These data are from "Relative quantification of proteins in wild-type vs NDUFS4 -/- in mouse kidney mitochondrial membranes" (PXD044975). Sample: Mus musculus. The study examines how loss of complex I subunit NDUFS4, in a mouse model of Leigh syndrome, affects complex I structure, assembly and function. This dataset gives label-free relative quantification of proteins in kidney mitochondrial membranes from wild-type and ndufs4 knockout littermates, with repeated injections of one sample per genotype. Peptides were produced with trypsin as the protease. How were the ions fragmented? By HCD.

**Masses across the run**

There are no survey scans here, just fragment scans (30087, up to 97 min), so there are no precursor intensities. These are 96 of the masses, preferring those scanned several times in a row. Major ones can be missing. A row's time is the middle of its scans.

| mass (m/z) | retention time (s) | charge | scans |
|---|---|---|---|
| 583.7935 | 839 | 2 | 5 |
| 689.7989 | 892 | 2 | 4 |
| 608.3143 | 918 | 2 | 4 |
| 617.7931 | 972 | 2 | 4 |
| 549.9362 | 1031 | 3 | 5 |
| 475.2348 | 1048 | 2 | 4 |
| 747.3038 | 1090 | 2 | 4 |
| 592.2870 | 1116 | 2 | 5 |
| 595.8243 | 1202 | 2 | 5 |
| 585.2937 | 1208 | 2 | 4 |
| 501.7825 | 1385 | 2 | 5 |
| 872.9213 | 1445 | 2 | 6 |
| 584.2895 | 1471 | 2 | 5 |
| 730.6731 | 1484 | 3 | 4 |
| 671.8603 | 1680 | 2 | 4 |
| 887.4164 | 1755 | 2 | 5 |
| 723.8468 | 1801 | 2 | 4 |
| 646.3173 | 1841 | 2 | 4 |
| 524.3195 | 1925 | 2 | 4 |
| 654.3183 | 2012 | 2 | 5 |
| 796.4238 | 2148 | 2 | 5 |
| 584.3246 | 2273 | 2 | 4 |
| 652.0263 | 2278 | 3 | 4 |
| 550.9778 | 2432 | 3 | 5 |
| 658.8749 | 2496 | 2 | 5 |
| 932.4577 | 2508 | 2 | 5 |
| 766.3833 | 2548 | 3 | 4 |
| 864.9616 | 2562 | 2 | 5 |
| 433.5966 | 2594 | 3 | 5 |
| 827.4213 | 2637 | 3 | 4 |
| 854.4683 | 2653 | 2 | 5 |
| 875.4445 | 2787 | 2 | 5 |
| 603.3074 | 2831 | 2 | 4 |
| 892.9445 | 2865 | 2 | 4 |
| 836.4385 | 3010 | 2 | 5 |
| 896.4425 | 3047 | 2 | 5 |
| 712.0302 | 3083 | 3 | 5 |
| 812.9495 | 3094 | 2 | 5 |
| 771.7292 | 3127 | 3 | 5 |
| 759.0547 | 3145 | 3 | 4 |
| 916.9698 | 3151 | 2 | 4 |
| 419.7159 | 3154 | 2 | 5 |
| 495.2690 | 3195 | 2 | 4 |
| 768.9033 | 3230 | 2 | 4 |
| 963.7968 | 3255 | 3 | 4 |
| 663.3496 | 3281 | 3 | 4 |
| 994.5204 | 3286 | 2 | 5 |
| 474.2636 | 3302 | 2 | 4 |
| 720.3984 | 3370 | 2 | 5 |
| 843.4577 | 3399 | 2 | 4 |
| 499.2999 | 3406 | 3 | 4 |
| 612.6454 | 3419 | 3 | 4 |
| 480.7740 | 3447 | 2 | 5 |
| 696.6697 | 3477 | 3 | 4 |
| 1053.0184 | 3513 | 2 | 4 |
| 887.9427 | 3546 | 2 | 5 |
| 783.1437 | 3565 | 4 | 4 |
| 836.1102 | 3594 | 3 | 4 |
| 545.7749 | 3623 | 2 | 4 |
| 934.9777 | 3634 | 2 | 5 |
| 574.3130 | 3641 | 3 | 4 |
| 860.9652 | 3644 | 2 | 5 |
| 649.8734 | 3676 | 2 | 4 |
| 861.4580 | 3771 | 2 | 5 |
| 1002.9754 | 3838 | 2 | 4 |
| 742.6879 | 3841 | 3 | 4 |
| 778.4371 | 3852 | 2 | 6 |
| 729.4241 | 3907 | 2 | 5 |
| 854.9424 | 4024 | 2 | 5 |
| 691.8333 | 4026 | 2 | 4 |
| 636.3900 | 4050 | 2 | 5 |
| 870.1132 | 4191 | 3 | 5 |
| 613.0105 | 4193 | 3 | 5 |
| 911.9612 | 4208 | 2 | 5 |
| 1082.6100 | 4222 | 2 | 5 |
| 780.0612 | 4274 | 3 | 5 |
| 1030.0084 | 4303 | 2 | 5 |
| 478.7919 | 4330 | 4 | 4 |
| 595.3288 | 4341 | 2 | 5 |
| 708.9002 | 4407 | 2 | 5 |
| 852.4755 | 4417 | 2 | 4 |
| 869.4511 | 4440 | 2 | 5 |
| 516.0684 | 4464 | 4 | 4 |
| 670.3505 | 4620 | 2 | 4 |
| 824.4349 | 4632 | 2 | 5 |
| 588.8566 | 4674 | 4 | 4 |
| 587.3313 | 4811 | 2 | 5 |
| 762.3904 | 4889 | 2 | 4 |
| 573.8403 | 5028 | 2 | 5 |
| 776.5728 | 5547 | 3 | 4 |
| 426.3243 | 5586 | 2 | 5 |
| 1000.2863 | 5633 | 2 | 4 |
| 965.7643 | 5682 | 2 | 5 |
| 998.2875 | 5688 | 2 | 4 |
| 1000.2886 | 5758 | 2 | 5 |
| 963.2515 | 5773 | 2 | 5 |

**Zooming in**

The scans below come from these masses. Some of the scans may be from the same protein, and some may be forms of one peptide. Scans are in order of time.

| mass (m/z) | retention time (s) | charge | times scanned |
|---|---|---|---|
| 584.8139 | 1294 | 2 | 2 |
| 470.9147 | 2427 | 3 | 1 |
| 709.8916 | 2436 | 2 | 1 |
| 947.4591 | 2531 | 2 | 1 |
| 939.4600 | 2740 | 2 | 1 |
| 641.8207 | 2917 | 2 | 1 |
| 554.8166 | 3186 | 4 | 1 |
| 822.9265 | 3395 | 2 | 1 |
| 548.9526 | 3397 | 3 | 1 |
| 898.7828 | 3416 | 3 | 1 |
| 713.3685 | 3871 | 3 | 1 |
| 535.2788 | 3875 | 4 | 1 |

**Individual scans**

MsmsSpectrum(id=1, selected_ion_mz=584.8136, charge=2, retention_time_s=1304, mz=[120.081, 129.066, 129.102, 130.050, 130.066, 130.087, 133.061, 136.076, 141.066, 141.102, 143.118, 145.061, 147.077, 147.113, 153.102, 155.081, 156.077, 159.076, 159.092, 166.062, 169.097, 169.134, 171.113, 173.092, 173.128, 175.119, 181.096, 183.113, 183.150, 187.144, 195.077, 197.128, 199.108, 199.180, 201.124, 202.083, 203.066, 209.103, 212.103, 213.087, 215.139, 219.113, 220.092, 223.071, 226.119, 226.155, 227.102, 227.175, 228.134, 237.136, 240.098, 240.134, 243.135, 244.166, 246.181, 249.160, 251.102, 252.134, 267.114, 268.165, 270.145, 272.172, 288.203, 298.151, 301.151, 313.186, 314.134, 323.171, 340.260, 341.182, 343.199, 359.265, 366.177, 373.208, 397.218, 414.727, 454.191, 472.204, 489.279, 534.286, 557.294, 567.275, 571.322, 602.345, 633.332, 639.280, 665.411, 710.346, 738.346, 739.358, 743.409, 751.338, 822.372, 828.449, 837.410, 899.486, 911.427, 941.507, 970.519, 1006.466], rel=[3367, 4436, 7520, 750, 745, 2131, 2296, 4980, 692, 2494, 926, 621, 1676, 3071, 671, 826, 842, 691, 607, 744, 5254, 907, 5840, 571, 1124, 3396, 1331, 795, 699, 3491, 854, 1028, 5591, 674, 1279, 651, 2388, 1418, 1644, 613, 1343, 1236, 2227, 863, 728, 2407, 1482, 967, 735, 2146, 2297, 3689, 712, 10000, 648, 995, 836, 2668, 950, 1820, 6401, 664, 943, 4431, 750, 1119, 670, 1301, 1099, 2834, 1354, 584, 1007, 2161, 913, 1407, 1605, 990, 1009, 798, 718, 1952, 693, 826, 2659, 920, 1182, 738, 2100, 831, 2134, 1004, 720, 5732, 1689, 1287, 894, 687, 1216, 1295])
Sequence: TPAAPESGTIPK
Reliability: 99%
Ion assignments: [(129.10, "y1-18"), (130.09, "y1-17"), (147.11, "y1"), (171.11, "a2"), (181.10, "b2-18"), (199.11, "b2"), (226.16, "y2-18"), (240.13, "int. PAA"), (244.17, "y2"), (252.13, "b3-18"), (270.15, "b3"), (313.19, "a4"), (314.13, "int. PES"), (323.17, "b4-18"), (341.18, "b4"), (414.73, "y8^2+"), (472.20, "int. PESGT"), (534.29, "y11^2+"), (567.28, "b6"), (602.35, "y6"), (828.45, "y8"), (899.49, "y9"), (970.52, "y10")]

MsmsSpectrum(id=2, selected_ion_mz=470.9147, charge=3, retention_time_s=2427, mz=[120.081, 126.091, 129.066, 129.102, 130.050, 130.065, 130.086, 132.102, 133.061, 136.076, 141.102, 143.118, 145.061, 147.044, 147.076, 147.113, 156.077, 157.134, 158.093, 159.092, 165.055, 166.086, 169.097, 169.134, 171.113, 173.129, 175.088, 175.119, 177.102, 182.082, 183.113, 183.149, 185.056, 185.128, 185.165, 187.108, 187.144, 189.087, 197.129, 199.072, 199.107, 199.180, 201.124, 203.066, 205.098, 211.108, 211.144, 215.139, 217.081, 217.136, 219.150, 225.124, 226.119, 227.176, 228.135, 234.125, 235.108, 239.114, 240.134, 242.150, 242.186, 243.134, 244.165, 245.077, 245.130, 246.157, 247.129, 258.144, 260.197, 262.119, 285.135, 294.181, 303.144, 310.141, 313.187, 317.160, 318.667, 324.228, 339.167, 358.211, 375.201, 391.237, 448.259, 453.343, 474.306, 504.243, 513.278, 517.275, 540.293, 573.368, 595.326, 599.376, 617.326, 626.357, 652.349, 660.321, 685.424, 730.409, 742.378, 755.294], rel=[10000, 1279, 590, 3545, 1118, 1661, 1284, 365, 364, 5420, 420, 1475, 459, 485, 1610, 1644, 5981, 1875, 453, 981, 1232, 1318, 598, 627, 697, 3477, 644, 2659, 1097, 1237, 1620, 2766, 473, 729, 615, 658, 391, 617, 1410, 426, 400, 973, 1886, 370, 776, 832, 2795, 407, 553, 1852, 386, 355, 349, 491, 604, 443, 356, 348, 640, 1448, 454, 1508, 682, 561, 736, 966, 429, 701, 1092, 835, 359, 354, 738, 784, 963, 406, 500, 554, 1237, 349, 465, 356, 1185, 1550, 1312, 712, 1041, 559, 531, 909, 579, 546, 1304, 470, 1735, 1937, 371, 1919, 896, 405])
Sequence: KESISDVGFGMLK
Reliability: 98%
Ion assignments: [(120.08, "imm(F)"), (129.10, "y1-18"), (130.09, "y1-17"), (147.11, "y1"), (240.13, "b2-18"), (242.19, "y2-18"), (258.14, "b2"), (260.20, "y2"), (391.24, "y3"), (448.26, "y4"), (595.33, "y5"), (652.35, "y6"), (660.32, "b6")]

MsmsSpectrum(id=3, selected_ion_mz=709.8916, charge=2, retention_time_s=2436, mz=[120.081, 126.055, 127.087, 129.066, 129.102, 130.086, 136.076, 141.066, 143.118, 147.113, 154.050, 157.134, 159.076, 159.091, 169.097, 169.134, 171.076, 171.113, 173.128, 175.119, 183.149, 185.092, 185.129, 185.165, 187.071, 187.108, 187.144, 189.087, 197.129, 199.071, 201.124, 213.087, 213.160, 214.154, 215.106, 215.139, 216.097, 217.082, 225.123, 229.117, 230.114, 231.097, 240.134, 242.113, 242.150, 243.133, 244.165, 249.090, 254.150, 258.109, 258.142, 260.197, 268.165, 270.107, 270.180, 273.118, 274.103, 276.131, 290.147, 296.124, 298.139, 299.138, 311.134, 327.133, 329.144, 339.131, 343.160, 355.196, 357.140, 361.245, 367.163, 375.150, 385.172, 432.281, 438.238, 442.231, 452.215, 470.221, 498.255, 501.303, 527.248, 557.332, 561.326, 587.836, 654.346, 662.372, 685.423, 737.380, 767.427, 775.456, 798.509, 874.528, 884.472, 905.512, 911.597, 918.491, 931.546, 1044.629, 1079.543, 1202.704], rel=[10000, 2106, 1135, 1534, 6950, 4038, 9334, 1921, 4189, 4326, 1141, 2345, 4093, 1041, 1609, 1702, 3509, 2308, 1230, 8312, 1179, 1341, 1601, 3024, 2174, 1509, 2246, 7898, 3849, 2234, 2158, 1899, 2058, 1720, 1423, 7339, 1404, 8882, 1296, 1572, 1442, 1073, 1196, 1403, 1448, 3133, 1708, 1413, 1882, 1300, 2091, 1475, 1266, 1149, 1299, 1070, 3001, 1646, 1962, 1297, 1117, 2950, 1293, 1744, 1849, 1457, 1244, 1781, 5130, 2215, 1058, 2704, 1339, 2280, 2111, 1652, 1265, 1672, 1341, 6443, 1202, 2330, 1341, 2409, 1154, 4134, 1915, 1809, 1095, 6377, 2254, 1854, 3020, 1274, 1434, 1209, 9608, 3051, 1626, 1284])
Sequence: SEGTLGVITEATIK
Reliability: 99%
Ion assignments: [(129.10, "y1-18"), (130.09, "y1-17"), (147.11, "y1"), (189.09, "a2"), (199.07, "b2-18"), (217.08, "b2"), (260.20, "y2"), (270.18, "int. LGV"), (274.10, "b3"), (357.14, "b4-18"), (361.25, "y3"), (375.15, "b4"), (432.28, "y4"), (470.22, "b5-18"), (527.25, "b6-18"), (561.33, "y5"), (662.37, "y6"), (775.46, "y7"), (874.53, "y8"), (931.55, "y9"), (1044.63, "y10"), (1202.70, "y12")]

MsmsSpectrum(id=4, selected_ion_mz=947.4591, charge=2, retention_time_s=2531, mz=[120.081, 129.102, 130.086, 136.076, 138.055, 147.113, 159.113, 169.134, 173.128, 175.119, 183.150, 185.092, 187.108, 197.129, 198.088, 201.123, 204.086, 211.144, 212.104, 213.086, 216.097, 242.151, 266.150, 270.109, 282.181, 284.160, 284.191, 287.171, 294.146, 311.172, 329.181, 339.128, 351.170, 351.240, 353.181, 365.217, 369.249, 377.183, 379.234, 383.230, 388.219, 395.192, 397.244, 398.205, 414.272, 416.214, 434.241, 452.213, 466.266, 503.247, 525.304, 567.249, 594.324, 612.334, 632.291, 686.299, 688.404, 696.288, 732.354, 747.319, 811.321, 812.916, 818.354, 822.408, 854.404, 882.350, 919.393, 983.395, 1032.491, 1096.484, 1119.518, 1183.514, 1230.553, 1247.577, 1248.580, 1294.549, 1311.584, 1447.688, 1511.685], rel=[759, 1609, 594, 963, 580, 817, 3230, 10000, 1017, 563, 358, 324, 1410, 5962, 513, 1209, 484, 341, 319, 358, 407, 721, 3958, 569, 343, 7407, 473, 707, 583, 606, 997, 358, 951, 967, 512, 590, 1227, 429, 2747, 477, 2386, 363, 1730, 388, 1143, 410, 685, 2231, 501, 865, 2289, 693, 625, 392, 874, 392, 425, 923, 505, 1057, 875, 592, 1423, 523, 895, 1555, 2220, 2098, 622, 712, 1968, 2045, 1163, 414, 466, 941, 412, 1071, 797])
Sequence: SVPVSLQSLTADEDTGM(+15.99)K
Reliability: 99%
Ion assignments: [(129.10, "y1-18"), (130.09, "y1-17"), (147.11, "y1"), (159.11, "a2"), (187.11, "b2"), (266.15, "b3-18"), (284.16, "b3"), (287.17, "y3-64"), (294.15, "y2"), (311.17, "int. SLQ-18"), (329.18, "int. SLQ"), (351.17, "y3"), (365.22, "b4-18"), (383.23, "b4"), (388.22, "y4-64"), (397.24, "int. PVSL"), (416.21, "int. SLQS"), (452.21, "y4"), (503.25, "y5-64"), (525.30, "int. PVSLQ"), (567.25, "y5"), (612.33, "int. PVSLQS"), (632.29, "y6-64"), (696.29, "y6"), (747.32, "y7-64"), (811.32, "y7"), (818.35, "y8-64"), (822.41, "y16-64^2+"), (854.40, "y16^2+"), (882.35, "y8"), (983.40, "y9"), (1032.49, "y10-64"), (1096.48, "y10"), (1119.52, "y11-64"), (1183.51, "y11"), (1247.58, "y12-64"), (1248.58, "y12-64 13C"), (1294.55, "y12-17"), (1311.58, "y12"), (1447.69, "y14-64"), (1511.69, "y14")]

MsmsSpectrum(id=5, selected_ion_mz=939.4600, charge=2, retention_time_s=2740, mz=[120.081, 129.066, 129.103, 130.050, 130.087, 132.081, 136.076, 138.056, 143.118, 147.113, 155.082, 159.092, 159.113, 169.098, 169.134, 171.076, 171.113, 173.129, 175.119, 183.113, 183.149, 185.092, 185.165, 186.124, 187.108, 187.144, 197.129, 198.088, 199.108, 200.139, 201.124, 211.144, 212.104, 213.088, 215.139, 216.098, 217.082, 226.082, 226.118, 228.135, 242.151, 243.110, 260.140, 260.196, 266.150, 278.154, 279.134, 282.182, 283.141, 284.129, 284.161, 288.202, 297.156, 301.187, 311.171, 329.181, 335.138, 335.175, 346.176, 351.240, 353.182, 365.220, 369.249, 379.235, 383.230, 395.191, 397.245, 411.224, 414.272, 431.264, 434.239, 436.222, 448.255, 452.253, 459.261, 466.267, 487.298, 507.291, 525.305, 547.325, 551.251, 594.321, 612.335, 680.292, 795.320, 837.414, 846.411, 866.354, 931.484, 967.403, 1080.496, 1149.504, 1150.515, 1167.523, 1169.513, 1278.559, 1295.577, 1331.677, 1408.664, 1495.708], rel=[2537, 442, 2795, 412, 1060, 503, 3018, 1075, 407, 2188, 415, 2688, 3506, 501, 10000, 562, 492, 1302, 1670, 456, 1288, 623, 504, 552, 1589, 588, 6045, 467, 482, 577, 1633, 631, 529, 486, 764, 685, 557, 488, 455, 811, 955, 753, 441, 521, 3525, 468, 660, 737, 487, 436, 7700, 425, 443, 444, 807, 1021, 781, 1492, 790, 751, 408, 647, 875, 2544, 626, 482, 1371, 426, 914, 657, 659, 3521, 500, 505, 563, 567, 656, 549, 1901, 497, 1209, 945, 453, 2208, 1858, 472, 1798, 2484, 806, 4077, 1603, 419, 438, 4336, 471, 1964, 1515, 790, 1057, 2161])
Against scan 4, this peptide measures about 16.00 Da lighter. Shared peaks include scan 4's b2, b3, b4 and y1. Moved by the same mass: that scan's y2 to 278.15, y3 to 335.18, y4 to 436.22, y5 to 551.25, y6 to 680.29.
Sequence: SVPVSLQSLTADEDTGMK
Reliability: 99%
Ion assignments: [(129.10, "y1-18"), (130.09, "y1-17"), (147.11, "y1"), (159.11, "a2"), (169.10, "b2-18"), (169.13, "int. VP-28"), (173.13, "int. SL-28"), (183.11, "int. SL-18"), (187.11, "b2"), (187.14, "int. LT-28"), (197.13, "int. VP"), (198.09, "int. QS-18"), (201.12, "int. SL"), (215.14, "int. LT"), (216.10, "int. QS"), (217.08, "int. DT"), (242.15, "int. LQ"), (266.15, "b3-18"), (278.15, "y2"), (284.16, "b3"), (311.17, "int. SLQ-18"), (329.18, "int. SLQ"), (335.18, "y3"), (365.22, "b4-18"), (383.23, "b4"), (397.25, "int. PVSL"), (436.22, "y4"), (452.25, "b5-18"), (525.31, "int. PVSLQ"), (551.25, "y5"), (612.34, "int. PVSLQS"), (680.29, "y6"), (795.32, "y7"), (837.41, "y16-18^2+"), (846.41, "y16^2+"), (866.35, "y8"), (967.40, "y9"), (1080.50, "y10"), (1149.50, "y11-18"), (1150.52, "y11-18 13C"), (1167.52, "y11"), (1278.56, "y12-17"), (1295.58, "y12"), (1408.66, "y13"), (1495.71, "y14")]

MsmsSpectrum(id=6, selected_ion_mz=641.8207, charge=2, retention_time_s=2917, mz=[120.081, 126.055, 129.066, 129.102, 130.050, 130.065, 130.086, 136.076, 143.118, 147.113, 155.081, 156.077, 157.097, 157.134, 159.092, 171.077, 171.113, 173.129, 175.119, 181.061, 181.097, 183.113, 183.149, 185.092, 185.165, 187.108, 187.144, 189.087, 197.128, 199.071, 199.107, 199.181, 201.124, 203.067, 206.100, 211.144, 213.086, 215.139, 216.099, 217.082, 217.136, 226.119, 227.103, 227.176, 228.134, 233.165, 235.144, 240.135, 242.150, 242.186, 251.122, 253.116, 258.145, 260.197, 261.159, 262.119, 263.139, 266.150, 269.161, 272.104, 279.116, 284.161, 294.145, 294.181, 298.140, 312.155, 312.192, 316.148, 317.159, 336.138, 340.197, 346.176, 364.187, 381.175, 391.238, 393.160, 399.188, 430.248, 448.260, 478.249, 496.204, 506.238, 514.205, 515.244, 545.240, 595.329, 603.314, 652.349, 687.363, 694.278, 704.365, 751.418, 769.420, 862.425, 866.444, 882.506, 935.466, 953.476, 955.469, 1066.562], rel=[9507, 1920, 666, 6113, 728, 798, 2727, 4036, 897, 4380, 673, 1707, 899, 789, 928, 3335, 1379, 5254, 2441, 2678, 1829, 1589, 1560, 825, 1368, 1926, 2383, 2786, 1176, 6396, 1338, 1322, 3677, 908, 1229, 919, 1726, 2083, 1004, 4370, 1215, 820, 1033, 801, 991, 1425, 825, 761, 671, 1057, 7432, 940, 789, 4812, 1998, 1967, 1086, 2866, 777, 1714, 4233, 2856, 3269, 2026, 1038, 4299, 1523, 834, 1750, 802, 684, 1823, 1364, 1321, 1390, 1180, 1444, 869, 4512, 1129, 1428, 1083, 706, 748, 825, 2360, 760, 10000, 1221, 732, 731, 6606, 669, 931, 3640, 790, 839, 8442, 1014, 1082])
Relative to scan 2, the neutral mass is about 128.10 Da lighter. Shared peaks include that scan's y1, y2, y3, y4, y5 and y6.
Sequence: ESISDVGFGMLK
Reliability: 99%
Ion assignments: [(120.08, "imm(F)"), (129.10, "y1-18"), (130.09, "y1-17"), (147.11, "y1"), (189.09, "a2"), (199.07, "b2-18"), (217.08, "b2"), (242.19, "y2-18"), (260.20, "y2"), (262.12, "int. GFG"), (298.14, "int. ISD-18"), (312.16, "b3-18"), (316.15, "int. ISD"), (336.14, "int. FGM"), (391.24, "y3"), (393.16, "int. GFGM"), (399.19, "b4-18"), (430.25, "y4-18"), (448.26, "y4"), (595.33, "y5"), (652.35, "y6"), (751.42, "y7"), (866.44, "y8"), (935.47, "y9-18"), (953.48, "y9"), (1066.56, "y10")]

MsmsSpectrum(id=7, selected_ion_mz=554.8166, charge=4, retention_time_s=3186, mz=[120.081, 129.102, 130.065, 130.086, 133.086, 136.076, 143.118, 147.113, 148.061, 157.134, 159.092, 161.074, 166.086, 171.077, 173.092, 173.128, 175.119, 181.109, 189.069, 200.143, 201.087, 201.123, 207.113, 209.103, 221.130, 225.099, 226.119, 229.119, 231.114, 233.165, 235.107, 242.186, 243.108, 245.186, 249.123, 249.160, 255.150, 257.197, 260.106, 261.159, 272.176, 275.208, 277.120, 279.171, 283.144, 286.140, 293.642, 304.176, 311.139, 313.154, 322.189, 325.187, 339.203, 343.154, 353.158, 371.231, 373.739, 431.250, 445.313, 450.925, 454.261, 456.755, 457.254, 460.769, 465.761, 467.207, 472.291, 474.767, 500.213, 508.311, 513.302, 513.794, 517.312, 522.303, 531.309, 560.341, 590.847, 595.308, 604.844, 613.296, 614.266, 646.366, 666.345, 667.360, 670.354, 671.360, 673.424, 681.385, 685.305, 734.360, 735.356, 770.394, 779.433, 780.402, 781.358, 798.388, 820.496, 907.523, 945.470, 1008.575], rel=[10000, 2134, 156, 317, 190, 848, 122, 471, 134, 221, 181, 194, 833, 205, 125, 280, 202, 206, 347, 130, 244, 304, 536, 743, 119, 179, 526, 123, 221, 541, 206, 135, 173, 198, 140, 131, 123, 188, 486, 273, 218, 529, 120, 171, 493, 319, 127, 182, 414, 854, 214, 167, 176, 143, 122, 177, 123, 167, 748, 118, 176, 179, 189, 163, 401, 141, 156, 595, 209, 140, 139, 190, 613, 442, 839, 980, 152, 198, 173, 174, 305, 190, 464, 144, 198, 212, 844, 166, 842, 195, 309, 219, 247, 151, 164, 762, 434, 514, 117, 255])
Sequence: HALKPQVSSIFTSFLDGLKK
Reliability: 99%
Ion assignments: [(120.08, "imm(F)"), (129.10, "y1-18"), (130.09, "y1-17"), (147.11, "y1"), (173.13, "int. SI-28"), (181.11, "a2"), (201.12, "int. SI"), (207.11, "int. SF-28"), (209.10, "b2"), (221.13, "int. FT-28"), (226.12, "int. PQ"), (229.12, "int. LD"), (231.11, "int. FT-18"), (233.17, "int. IF-28"), (235.11, "int. SF"), (242.19, "int. LK"), (249.12, "int. FT"), (257.20, "y2-18"), (261.16, "int. IF"), (275.21, "y2"), (286.14, "int. LDG"), (304.18, "b3-18"), (322.19, "b3"), (325.19, "int. PQV"), (431.25, "b8^2+"), (445.31, "y4"), (465.76, "b9-18^2+"), (474.77, "b9^2+"), (522.30, "b10-18^2+"), (531.31, "b10^2+"), (560.34, "y5"), (604.84, "b11^2+"), (646.37, "b12-18^2+"), (673.42, "y6"), (820.50, "y7"), (907.52, "y8"), (1008.58, "y9")]

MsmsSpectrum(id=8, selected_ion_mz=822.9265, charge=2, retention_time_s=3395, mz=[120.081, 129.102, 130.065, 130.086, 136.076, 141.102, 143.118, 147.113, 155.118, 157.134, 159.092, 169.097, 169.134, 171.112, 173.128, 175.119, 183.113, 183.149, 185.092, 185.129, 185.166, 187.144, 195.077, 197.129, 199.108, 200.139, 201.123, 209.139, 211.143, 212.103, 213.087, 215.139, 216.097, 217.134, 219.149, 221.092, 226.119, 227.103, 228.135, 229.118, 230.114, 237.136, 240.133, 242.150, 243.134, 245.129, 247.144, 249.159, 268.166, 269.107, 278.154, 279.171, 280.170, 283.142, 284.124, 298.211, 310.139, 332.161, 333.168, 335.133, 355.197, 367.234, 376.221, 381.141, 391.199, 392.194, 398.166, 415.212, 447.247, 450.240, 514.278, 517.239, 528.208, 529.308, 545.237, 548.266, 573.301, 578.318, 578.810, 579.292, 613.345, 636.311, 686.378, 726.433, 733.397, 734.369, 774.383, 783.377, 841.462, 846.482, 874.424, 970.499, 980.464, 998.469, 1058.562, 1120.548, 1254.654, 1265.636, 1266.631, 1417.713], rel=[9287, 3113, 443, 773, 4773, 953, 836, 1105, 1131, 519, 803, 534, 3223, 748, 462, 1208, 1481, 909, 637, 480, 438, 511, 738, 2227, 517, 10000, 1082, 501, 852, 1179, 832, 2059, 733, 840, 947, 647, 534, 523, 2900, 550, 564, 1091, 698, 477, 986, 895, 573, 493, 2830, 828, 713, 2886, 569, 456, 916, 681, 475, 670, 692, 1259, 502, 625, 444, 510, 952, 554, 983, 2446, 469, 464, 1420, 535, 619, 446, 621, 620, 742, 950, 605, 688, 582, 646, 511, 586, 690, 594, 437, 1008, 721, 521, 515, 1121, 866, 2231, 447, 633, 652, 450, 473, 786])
Sequence: NIYGNIEDLVVHMK
Reliability: 99%
Ion assignments: [(129.10, "y1-18"), (130.09, "y1-17"), (136.08, "imm(Y)"), (147.11, "y1"), (200.14, "a2"), (228.14, "b2"), (278.15, "y2"), (335.13, "int. YGN"), (391.20, "b3"), (415.21, "y3"), (514.28, "y4"), (545.24, "b5-17"), (613.35, "y5"), (726.43, "y6"), (841.46, "y7"), (970.50, "y8"), (1254.65, "y11"), (1417.71, "y12")]

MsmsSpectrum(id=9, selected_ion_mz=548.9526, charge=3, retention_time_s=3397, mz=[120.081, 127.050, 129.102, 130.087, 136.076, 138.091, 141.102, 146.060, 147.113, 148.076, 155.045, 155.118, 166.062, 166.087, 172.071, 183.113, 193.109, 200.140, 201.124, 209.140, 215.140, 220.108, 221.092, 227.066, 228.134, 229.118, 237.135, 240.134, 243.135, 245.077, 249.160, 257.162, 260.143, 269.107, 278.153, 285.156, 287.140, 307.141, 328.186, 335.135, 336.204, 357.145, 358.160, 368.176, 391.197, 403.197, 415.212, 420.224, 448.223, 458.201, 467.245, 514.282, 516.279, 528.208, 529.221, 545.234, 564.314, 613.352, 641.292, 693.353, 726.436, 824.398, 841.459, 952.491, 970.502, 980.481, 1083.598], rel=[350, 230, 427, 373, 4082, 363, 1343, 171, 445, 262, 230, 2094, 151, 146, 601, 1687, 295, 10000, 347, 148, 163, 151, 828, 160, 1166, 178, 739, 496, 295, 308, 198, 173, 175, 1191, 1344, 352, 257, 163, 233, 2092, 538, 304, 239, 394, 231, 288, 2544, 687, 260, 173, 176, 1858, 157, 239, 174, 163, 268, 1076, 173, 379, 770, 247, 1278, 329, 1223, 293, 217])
Same neutral mass as scan 8, in a different charge state and at about the same time. Recurring here: scan 8's y1, y2, y3, y4, y5, y6, y7 and y8.
Sequence: NIYGNIEDLVVHMK
Reliability: 99%
Ion assignments: [(129.10, "y1-18"), (130.09, "y1-17"), (136.08, "imm(Y)"), (147.11, "y1"), (172.07, "int. GN"), (200.14, "a2"), (201.12, "int. DL-28"), (209.14, "int. VH-28"), (215.14, "int. IE-28"), (221.09, "int. YG"), (227.07, "int. ED-18"), (228.13, "b2"), (229.12, "int. DL"), (237.14, "int. VH"), (243.14, "int. IE"), (245.08, "int. ED"), (260.14, "y2-18"), (269.11, "int. HM"), (278.15, "y2"), (285.16, "int. GNI"), (328.19, "int. DLV"), (335.14, "int. YGN"), (336.20, "int. VVH"), (358.16, "int. IED"), (368.18, "int. VHM"), (391.20, "b3"), (415.21, "y3"), (420.22, "a4"), (448.22, "b4"), (467.25, "int. VVHM"), (514.28, "y4"), (545.23, "b5-17"), (613.35, "y5"), (726.44, "y6"), (841.46, "y7"), (952.49, "y8-18"), (970.50, "y8"), (1083.60, "y9")]

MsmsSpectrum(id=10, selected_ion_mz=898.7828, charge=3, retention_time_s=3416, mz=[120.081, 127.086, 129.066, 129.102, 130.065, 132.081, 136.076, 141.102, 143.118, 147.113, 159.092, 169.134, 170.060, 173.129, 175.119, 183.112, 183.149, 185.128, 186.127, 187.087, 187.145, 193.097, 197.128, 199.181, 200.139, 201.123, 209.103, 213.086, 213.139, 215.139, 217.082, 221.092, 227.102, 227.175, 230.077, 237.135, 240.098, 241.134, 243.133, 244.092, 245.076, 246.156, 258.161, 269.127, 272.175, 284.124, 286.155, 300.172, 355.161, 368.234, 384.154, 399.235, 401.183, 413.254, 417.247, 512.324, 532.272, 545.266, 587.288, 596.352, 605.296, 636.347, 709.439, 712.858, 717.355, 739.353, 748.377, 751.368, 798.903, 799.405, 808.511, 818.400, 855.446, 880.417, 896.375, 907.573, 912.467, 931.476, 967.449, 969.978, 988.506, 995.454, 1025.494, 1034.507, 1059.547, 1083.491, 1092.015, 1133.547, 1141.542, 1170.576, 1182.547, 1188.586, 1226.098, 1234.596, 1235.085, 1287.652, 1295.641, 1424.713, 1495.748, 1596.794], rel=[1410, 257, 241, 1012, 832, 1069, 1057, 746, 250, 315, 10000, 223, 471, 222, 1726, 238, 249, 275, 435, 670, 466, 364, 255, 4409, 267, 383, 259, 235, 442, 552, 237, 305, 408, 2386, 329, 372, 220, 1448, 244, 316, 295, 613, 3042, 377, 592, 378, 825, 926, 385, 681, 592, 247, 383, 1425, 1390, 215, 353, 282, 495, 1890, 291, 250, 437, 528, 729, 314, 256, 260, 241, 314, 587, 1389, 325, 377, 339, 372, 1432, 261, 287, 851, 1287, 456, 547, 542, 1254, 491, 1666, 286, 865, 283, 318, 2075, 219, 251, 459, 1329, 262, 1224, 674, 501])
Sequence: ILWVDEN(+0.98)NLTAHVEAGITGQDLER
Reliability: 90%
Also possible: ILWVDENN(+0.98)LTAHVEAGITGQDLER - 5%
Too few site-determining ions to place the modification firmly.
Ion assignments (top candidate): [(129.07, "int. AG"), (159.09, "imm(W)"), (175.12, "y1"), (187.15, "int. LT-28"), (197.13, "int. LT-18"), (199.18, "a2"), (209.10, "int. AH"), (215.14, "int. LT"), (217.08, "int. DE-28"), (227.18, "b2"), (230.08, "int. N(+0.98)N"), (237.14, "int. HV"), (243.13, "int. LE"), (244.09, "int. QD"), (245.08, "int. DE"), (272.18, "int. LW-28"), (286.16, "y2-18"), (300.17, "int. LW"), (399.24, "y3-18"), (401.18, "int. WVD"), (413.25, "b3"), (417.25, "y3"), (512.32, "b4"), (532.27, "y4"), (712.86, "y13^2+"), (717.36, "y6"), (748.38, "y14^2+"), (798.90, "y15^2+"), (799.41, "y15^2+ 13C"), (818.40, "y7"), (855.45, "y16^2+"), (912.47, "y17^2+"), (931.48, "y8"), (967.45, "b8-18"), (969.98, "y18^2+"), (988.51, "y9"), (1025.49, "y19-18^2+"), (1034.51, "y19^2+"), (1059.55, "y10"), (1083.49, "y20-17^2+"), (1092.02, "y20^2+"), (1141.54, "y21^2+"), (1170.58, "y11-18"), (1188.59, "y11"), (1234.60, "y22^2+"), (1287.65, "y12"), (1424.71, "y13"), (1495.75, "y14"), (1596.79, "y15")]

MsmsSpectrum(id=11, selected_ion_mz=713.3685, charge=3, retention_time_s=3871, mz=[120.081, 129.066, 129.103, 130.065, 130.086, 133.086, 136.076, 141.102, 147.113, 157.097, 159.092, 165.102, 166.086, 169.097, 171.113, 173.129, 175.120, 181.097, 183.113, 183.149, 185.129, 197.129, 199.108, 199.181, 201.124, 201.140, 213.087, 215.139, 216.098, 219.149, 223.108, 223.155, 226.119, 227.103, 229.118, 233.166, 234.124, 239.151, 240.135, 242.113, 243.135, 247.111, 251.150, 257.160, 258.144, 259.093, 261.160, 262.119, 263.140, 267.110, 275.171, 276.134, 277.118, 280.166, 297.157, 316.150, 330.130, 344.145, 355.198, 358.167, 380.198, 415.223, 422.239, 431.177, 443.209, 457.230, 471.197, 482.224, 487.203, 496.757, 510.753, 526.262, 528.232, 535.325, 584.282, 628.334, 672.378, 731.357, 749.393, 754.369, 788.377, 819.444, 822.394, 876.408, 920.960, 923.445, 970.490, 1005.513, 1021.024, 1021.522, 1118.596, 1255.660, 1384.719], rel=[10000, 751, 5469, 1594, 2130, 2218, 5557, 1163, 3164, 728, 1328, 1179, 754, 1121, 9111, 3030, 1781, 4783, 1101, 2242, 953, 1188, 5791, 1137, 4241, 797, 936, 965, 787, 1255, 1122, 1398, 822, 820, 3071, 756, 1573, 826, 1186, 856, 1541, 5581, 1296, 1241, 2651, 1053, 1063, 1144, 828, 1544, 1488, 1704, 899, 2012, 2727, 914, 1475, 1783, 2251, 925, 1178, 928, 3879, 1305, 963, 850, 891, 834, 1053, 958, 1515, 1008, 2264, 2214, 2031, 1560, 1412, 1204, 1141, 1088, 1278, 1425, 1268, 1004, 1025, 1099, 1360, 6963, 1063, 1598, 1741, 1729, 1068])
Sequence: PTVDDILEHIGEFHLFQK
Reliability: 99%
Ion assignments: [(120.08, "imm(F)"), (129.10, "y1-18"), (130.09, "y1-17"), (147.11, "y1"), (171.11, "a2"), (173.13, "int. TV-28"), (181.10, "b2-18"), (183.11, "int. TV-18"), (199.11, "b2"), (201.12, "int. TV"), (215.14, "int. LE-28"), (223.16, "int. HI-28"), (229.12, "int. DI"), (233.17, "int. LF-28"), (243.14, "int. LE"), (251.15, "int. HI"), (257.16, "y2-18"), (258.14, "y2-17"), (261.16, "int. LF"), (267.11, "int. EH"), (275.17, "y2"), (276.13, "int. FQ"), (277.12, "int. EF"), (280.17, "b3-18"), (316.15, "int. TVD"), (330.13, "int. VDD"), (344.15, "int. DDI"), (422.24, "y3"), (431.18, "int. TVDD"), (457.23, "int. DDIL"), (471.20, "int. GEFH"), (510.75, "b9^2+"), (528.23, "b5"), (535.33, "y4"), (628.33, "y10^2+"), (672.38, "y5"), (749.39, "y12^2+"), (819.44, "y6"), (920.96, "y15^2+"), (970.49, "y16^2+"), (1005.51, "y8"), (1021.02, "y17^2+"), (1021.52, "y17^2+ 13C"), (1118.60, "y9"), (1255.66, "y10"), (1384.72, "y11")]

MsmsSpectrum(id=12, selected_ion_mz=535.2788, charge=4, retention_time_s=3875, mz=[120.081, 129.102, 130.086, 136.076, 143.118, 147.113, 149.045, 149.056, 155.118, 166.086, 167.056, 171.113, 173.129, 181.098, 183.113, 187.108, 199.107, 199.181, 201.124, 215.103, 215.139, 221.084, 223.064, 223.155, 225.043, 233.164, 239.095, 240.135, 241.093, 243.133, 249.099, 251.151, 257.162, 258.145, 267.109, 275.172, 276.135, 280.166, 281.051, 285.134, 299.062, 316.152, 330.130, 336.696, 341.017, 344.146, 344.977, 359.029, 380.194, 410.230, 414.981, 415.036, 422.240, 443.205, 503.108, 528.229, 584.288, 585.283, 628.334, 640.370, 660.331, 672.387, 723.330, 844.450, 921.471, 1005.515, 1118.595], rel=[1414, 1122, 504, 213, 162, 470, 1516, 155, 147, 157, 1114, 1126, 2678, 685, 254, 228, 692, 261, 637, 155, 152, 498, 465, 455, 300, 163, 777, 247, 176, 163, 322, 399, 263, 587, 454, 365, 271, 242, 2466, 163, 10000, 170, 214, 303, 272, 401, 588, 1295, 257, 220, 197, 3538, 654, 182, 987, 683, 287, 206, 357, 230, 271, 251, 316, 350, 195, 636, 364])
Same neutral mass as scan 11, at another charge and at about the same time. The peaks in common include scan 11's b5, y1, y2, y3, y5, y8, y9 and y10^2+.
Sequence: PTVDDILEHIGEFHLFQK
Reliability: 99%
Ion assignments: [(120.08, "imm(F)"), (129.10, "y1-18"), (130.09, "y1-17"), (147.11, "y1"), (171.11, "a2"), (181.10, "b2-18"), (199.11, "b2"), (257.16, "y2-18"), (258.15, "y2-17"), (275.17, "y2"), (280.17, "b3-18"), (316.15, "int. TVD"), (330.13, "int. VDD"), (336.70, "y5^2+"), (344.15, "int. DDI"), (380.19, "int. LEH"), (410.23, "y6^2+"), (422.24, "y3"), (528.23, "b5"), (628.33, "y10^2+"), (660.33, "b12^2+"), (672.39, "y5"), (1005.52, "y8"), (1118.60, "y9")]

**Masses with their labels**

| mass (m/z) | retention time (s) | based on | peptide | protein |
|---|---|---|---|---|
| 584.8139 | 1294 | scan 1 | TPAAPESGTIPK | Agps |
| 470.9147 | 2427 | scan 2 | KESISDVGFGMLK | Agps |
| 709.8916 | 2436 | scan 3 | SEGTLGVITEATIK | Agps |
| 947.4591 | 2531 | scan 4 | SVPVSLQSLTADEDTGM(+15.99)K | Slc22a2 |
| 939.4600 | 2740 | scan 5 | SVPVSLQSLTADEDTGMK | Slc22a2 |
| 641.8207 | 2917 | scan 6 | ESISDVGFGMLK | Agps |
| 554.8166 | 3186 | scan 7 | HALKPQVSSIFTSFLDGLKK | Agps |
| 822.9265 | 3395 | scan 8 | NIYGNIEDLVVHMK | Agps |
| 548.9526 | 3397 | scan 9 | NIYGNIEDLVVHMK | Agps |
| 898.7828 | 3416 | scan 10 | ILWVDEN(+0.98)NLTAHVEAGITGQDLER (site uncertain) | Agps |
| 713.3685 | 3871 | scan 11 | PTVDDILEHIGEFHLFQK | Slc22a2 |
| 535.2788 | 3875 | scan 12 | PTVDDILEHIGEFHLFQK | Slc22a2 |

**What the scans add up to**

- Scans 1, 2, 3, 6, 7, 8, 9 and 10: 7 peptides of Alkyldihydroxyacetonephosphate synthase, peroxisomal (Agps, Q8C0I1). These scans cover residues 61-72, 253-276, 311-324, 354-367, 417-436 and 615-627 of its 645 residues.
- Scans 4, 5, 11 and 12: 2 peptides of Solute carrier family 22 member 2 (Slc22a2, O70577). These scans cover residues 2-19 and 313-330 of its 553 residues.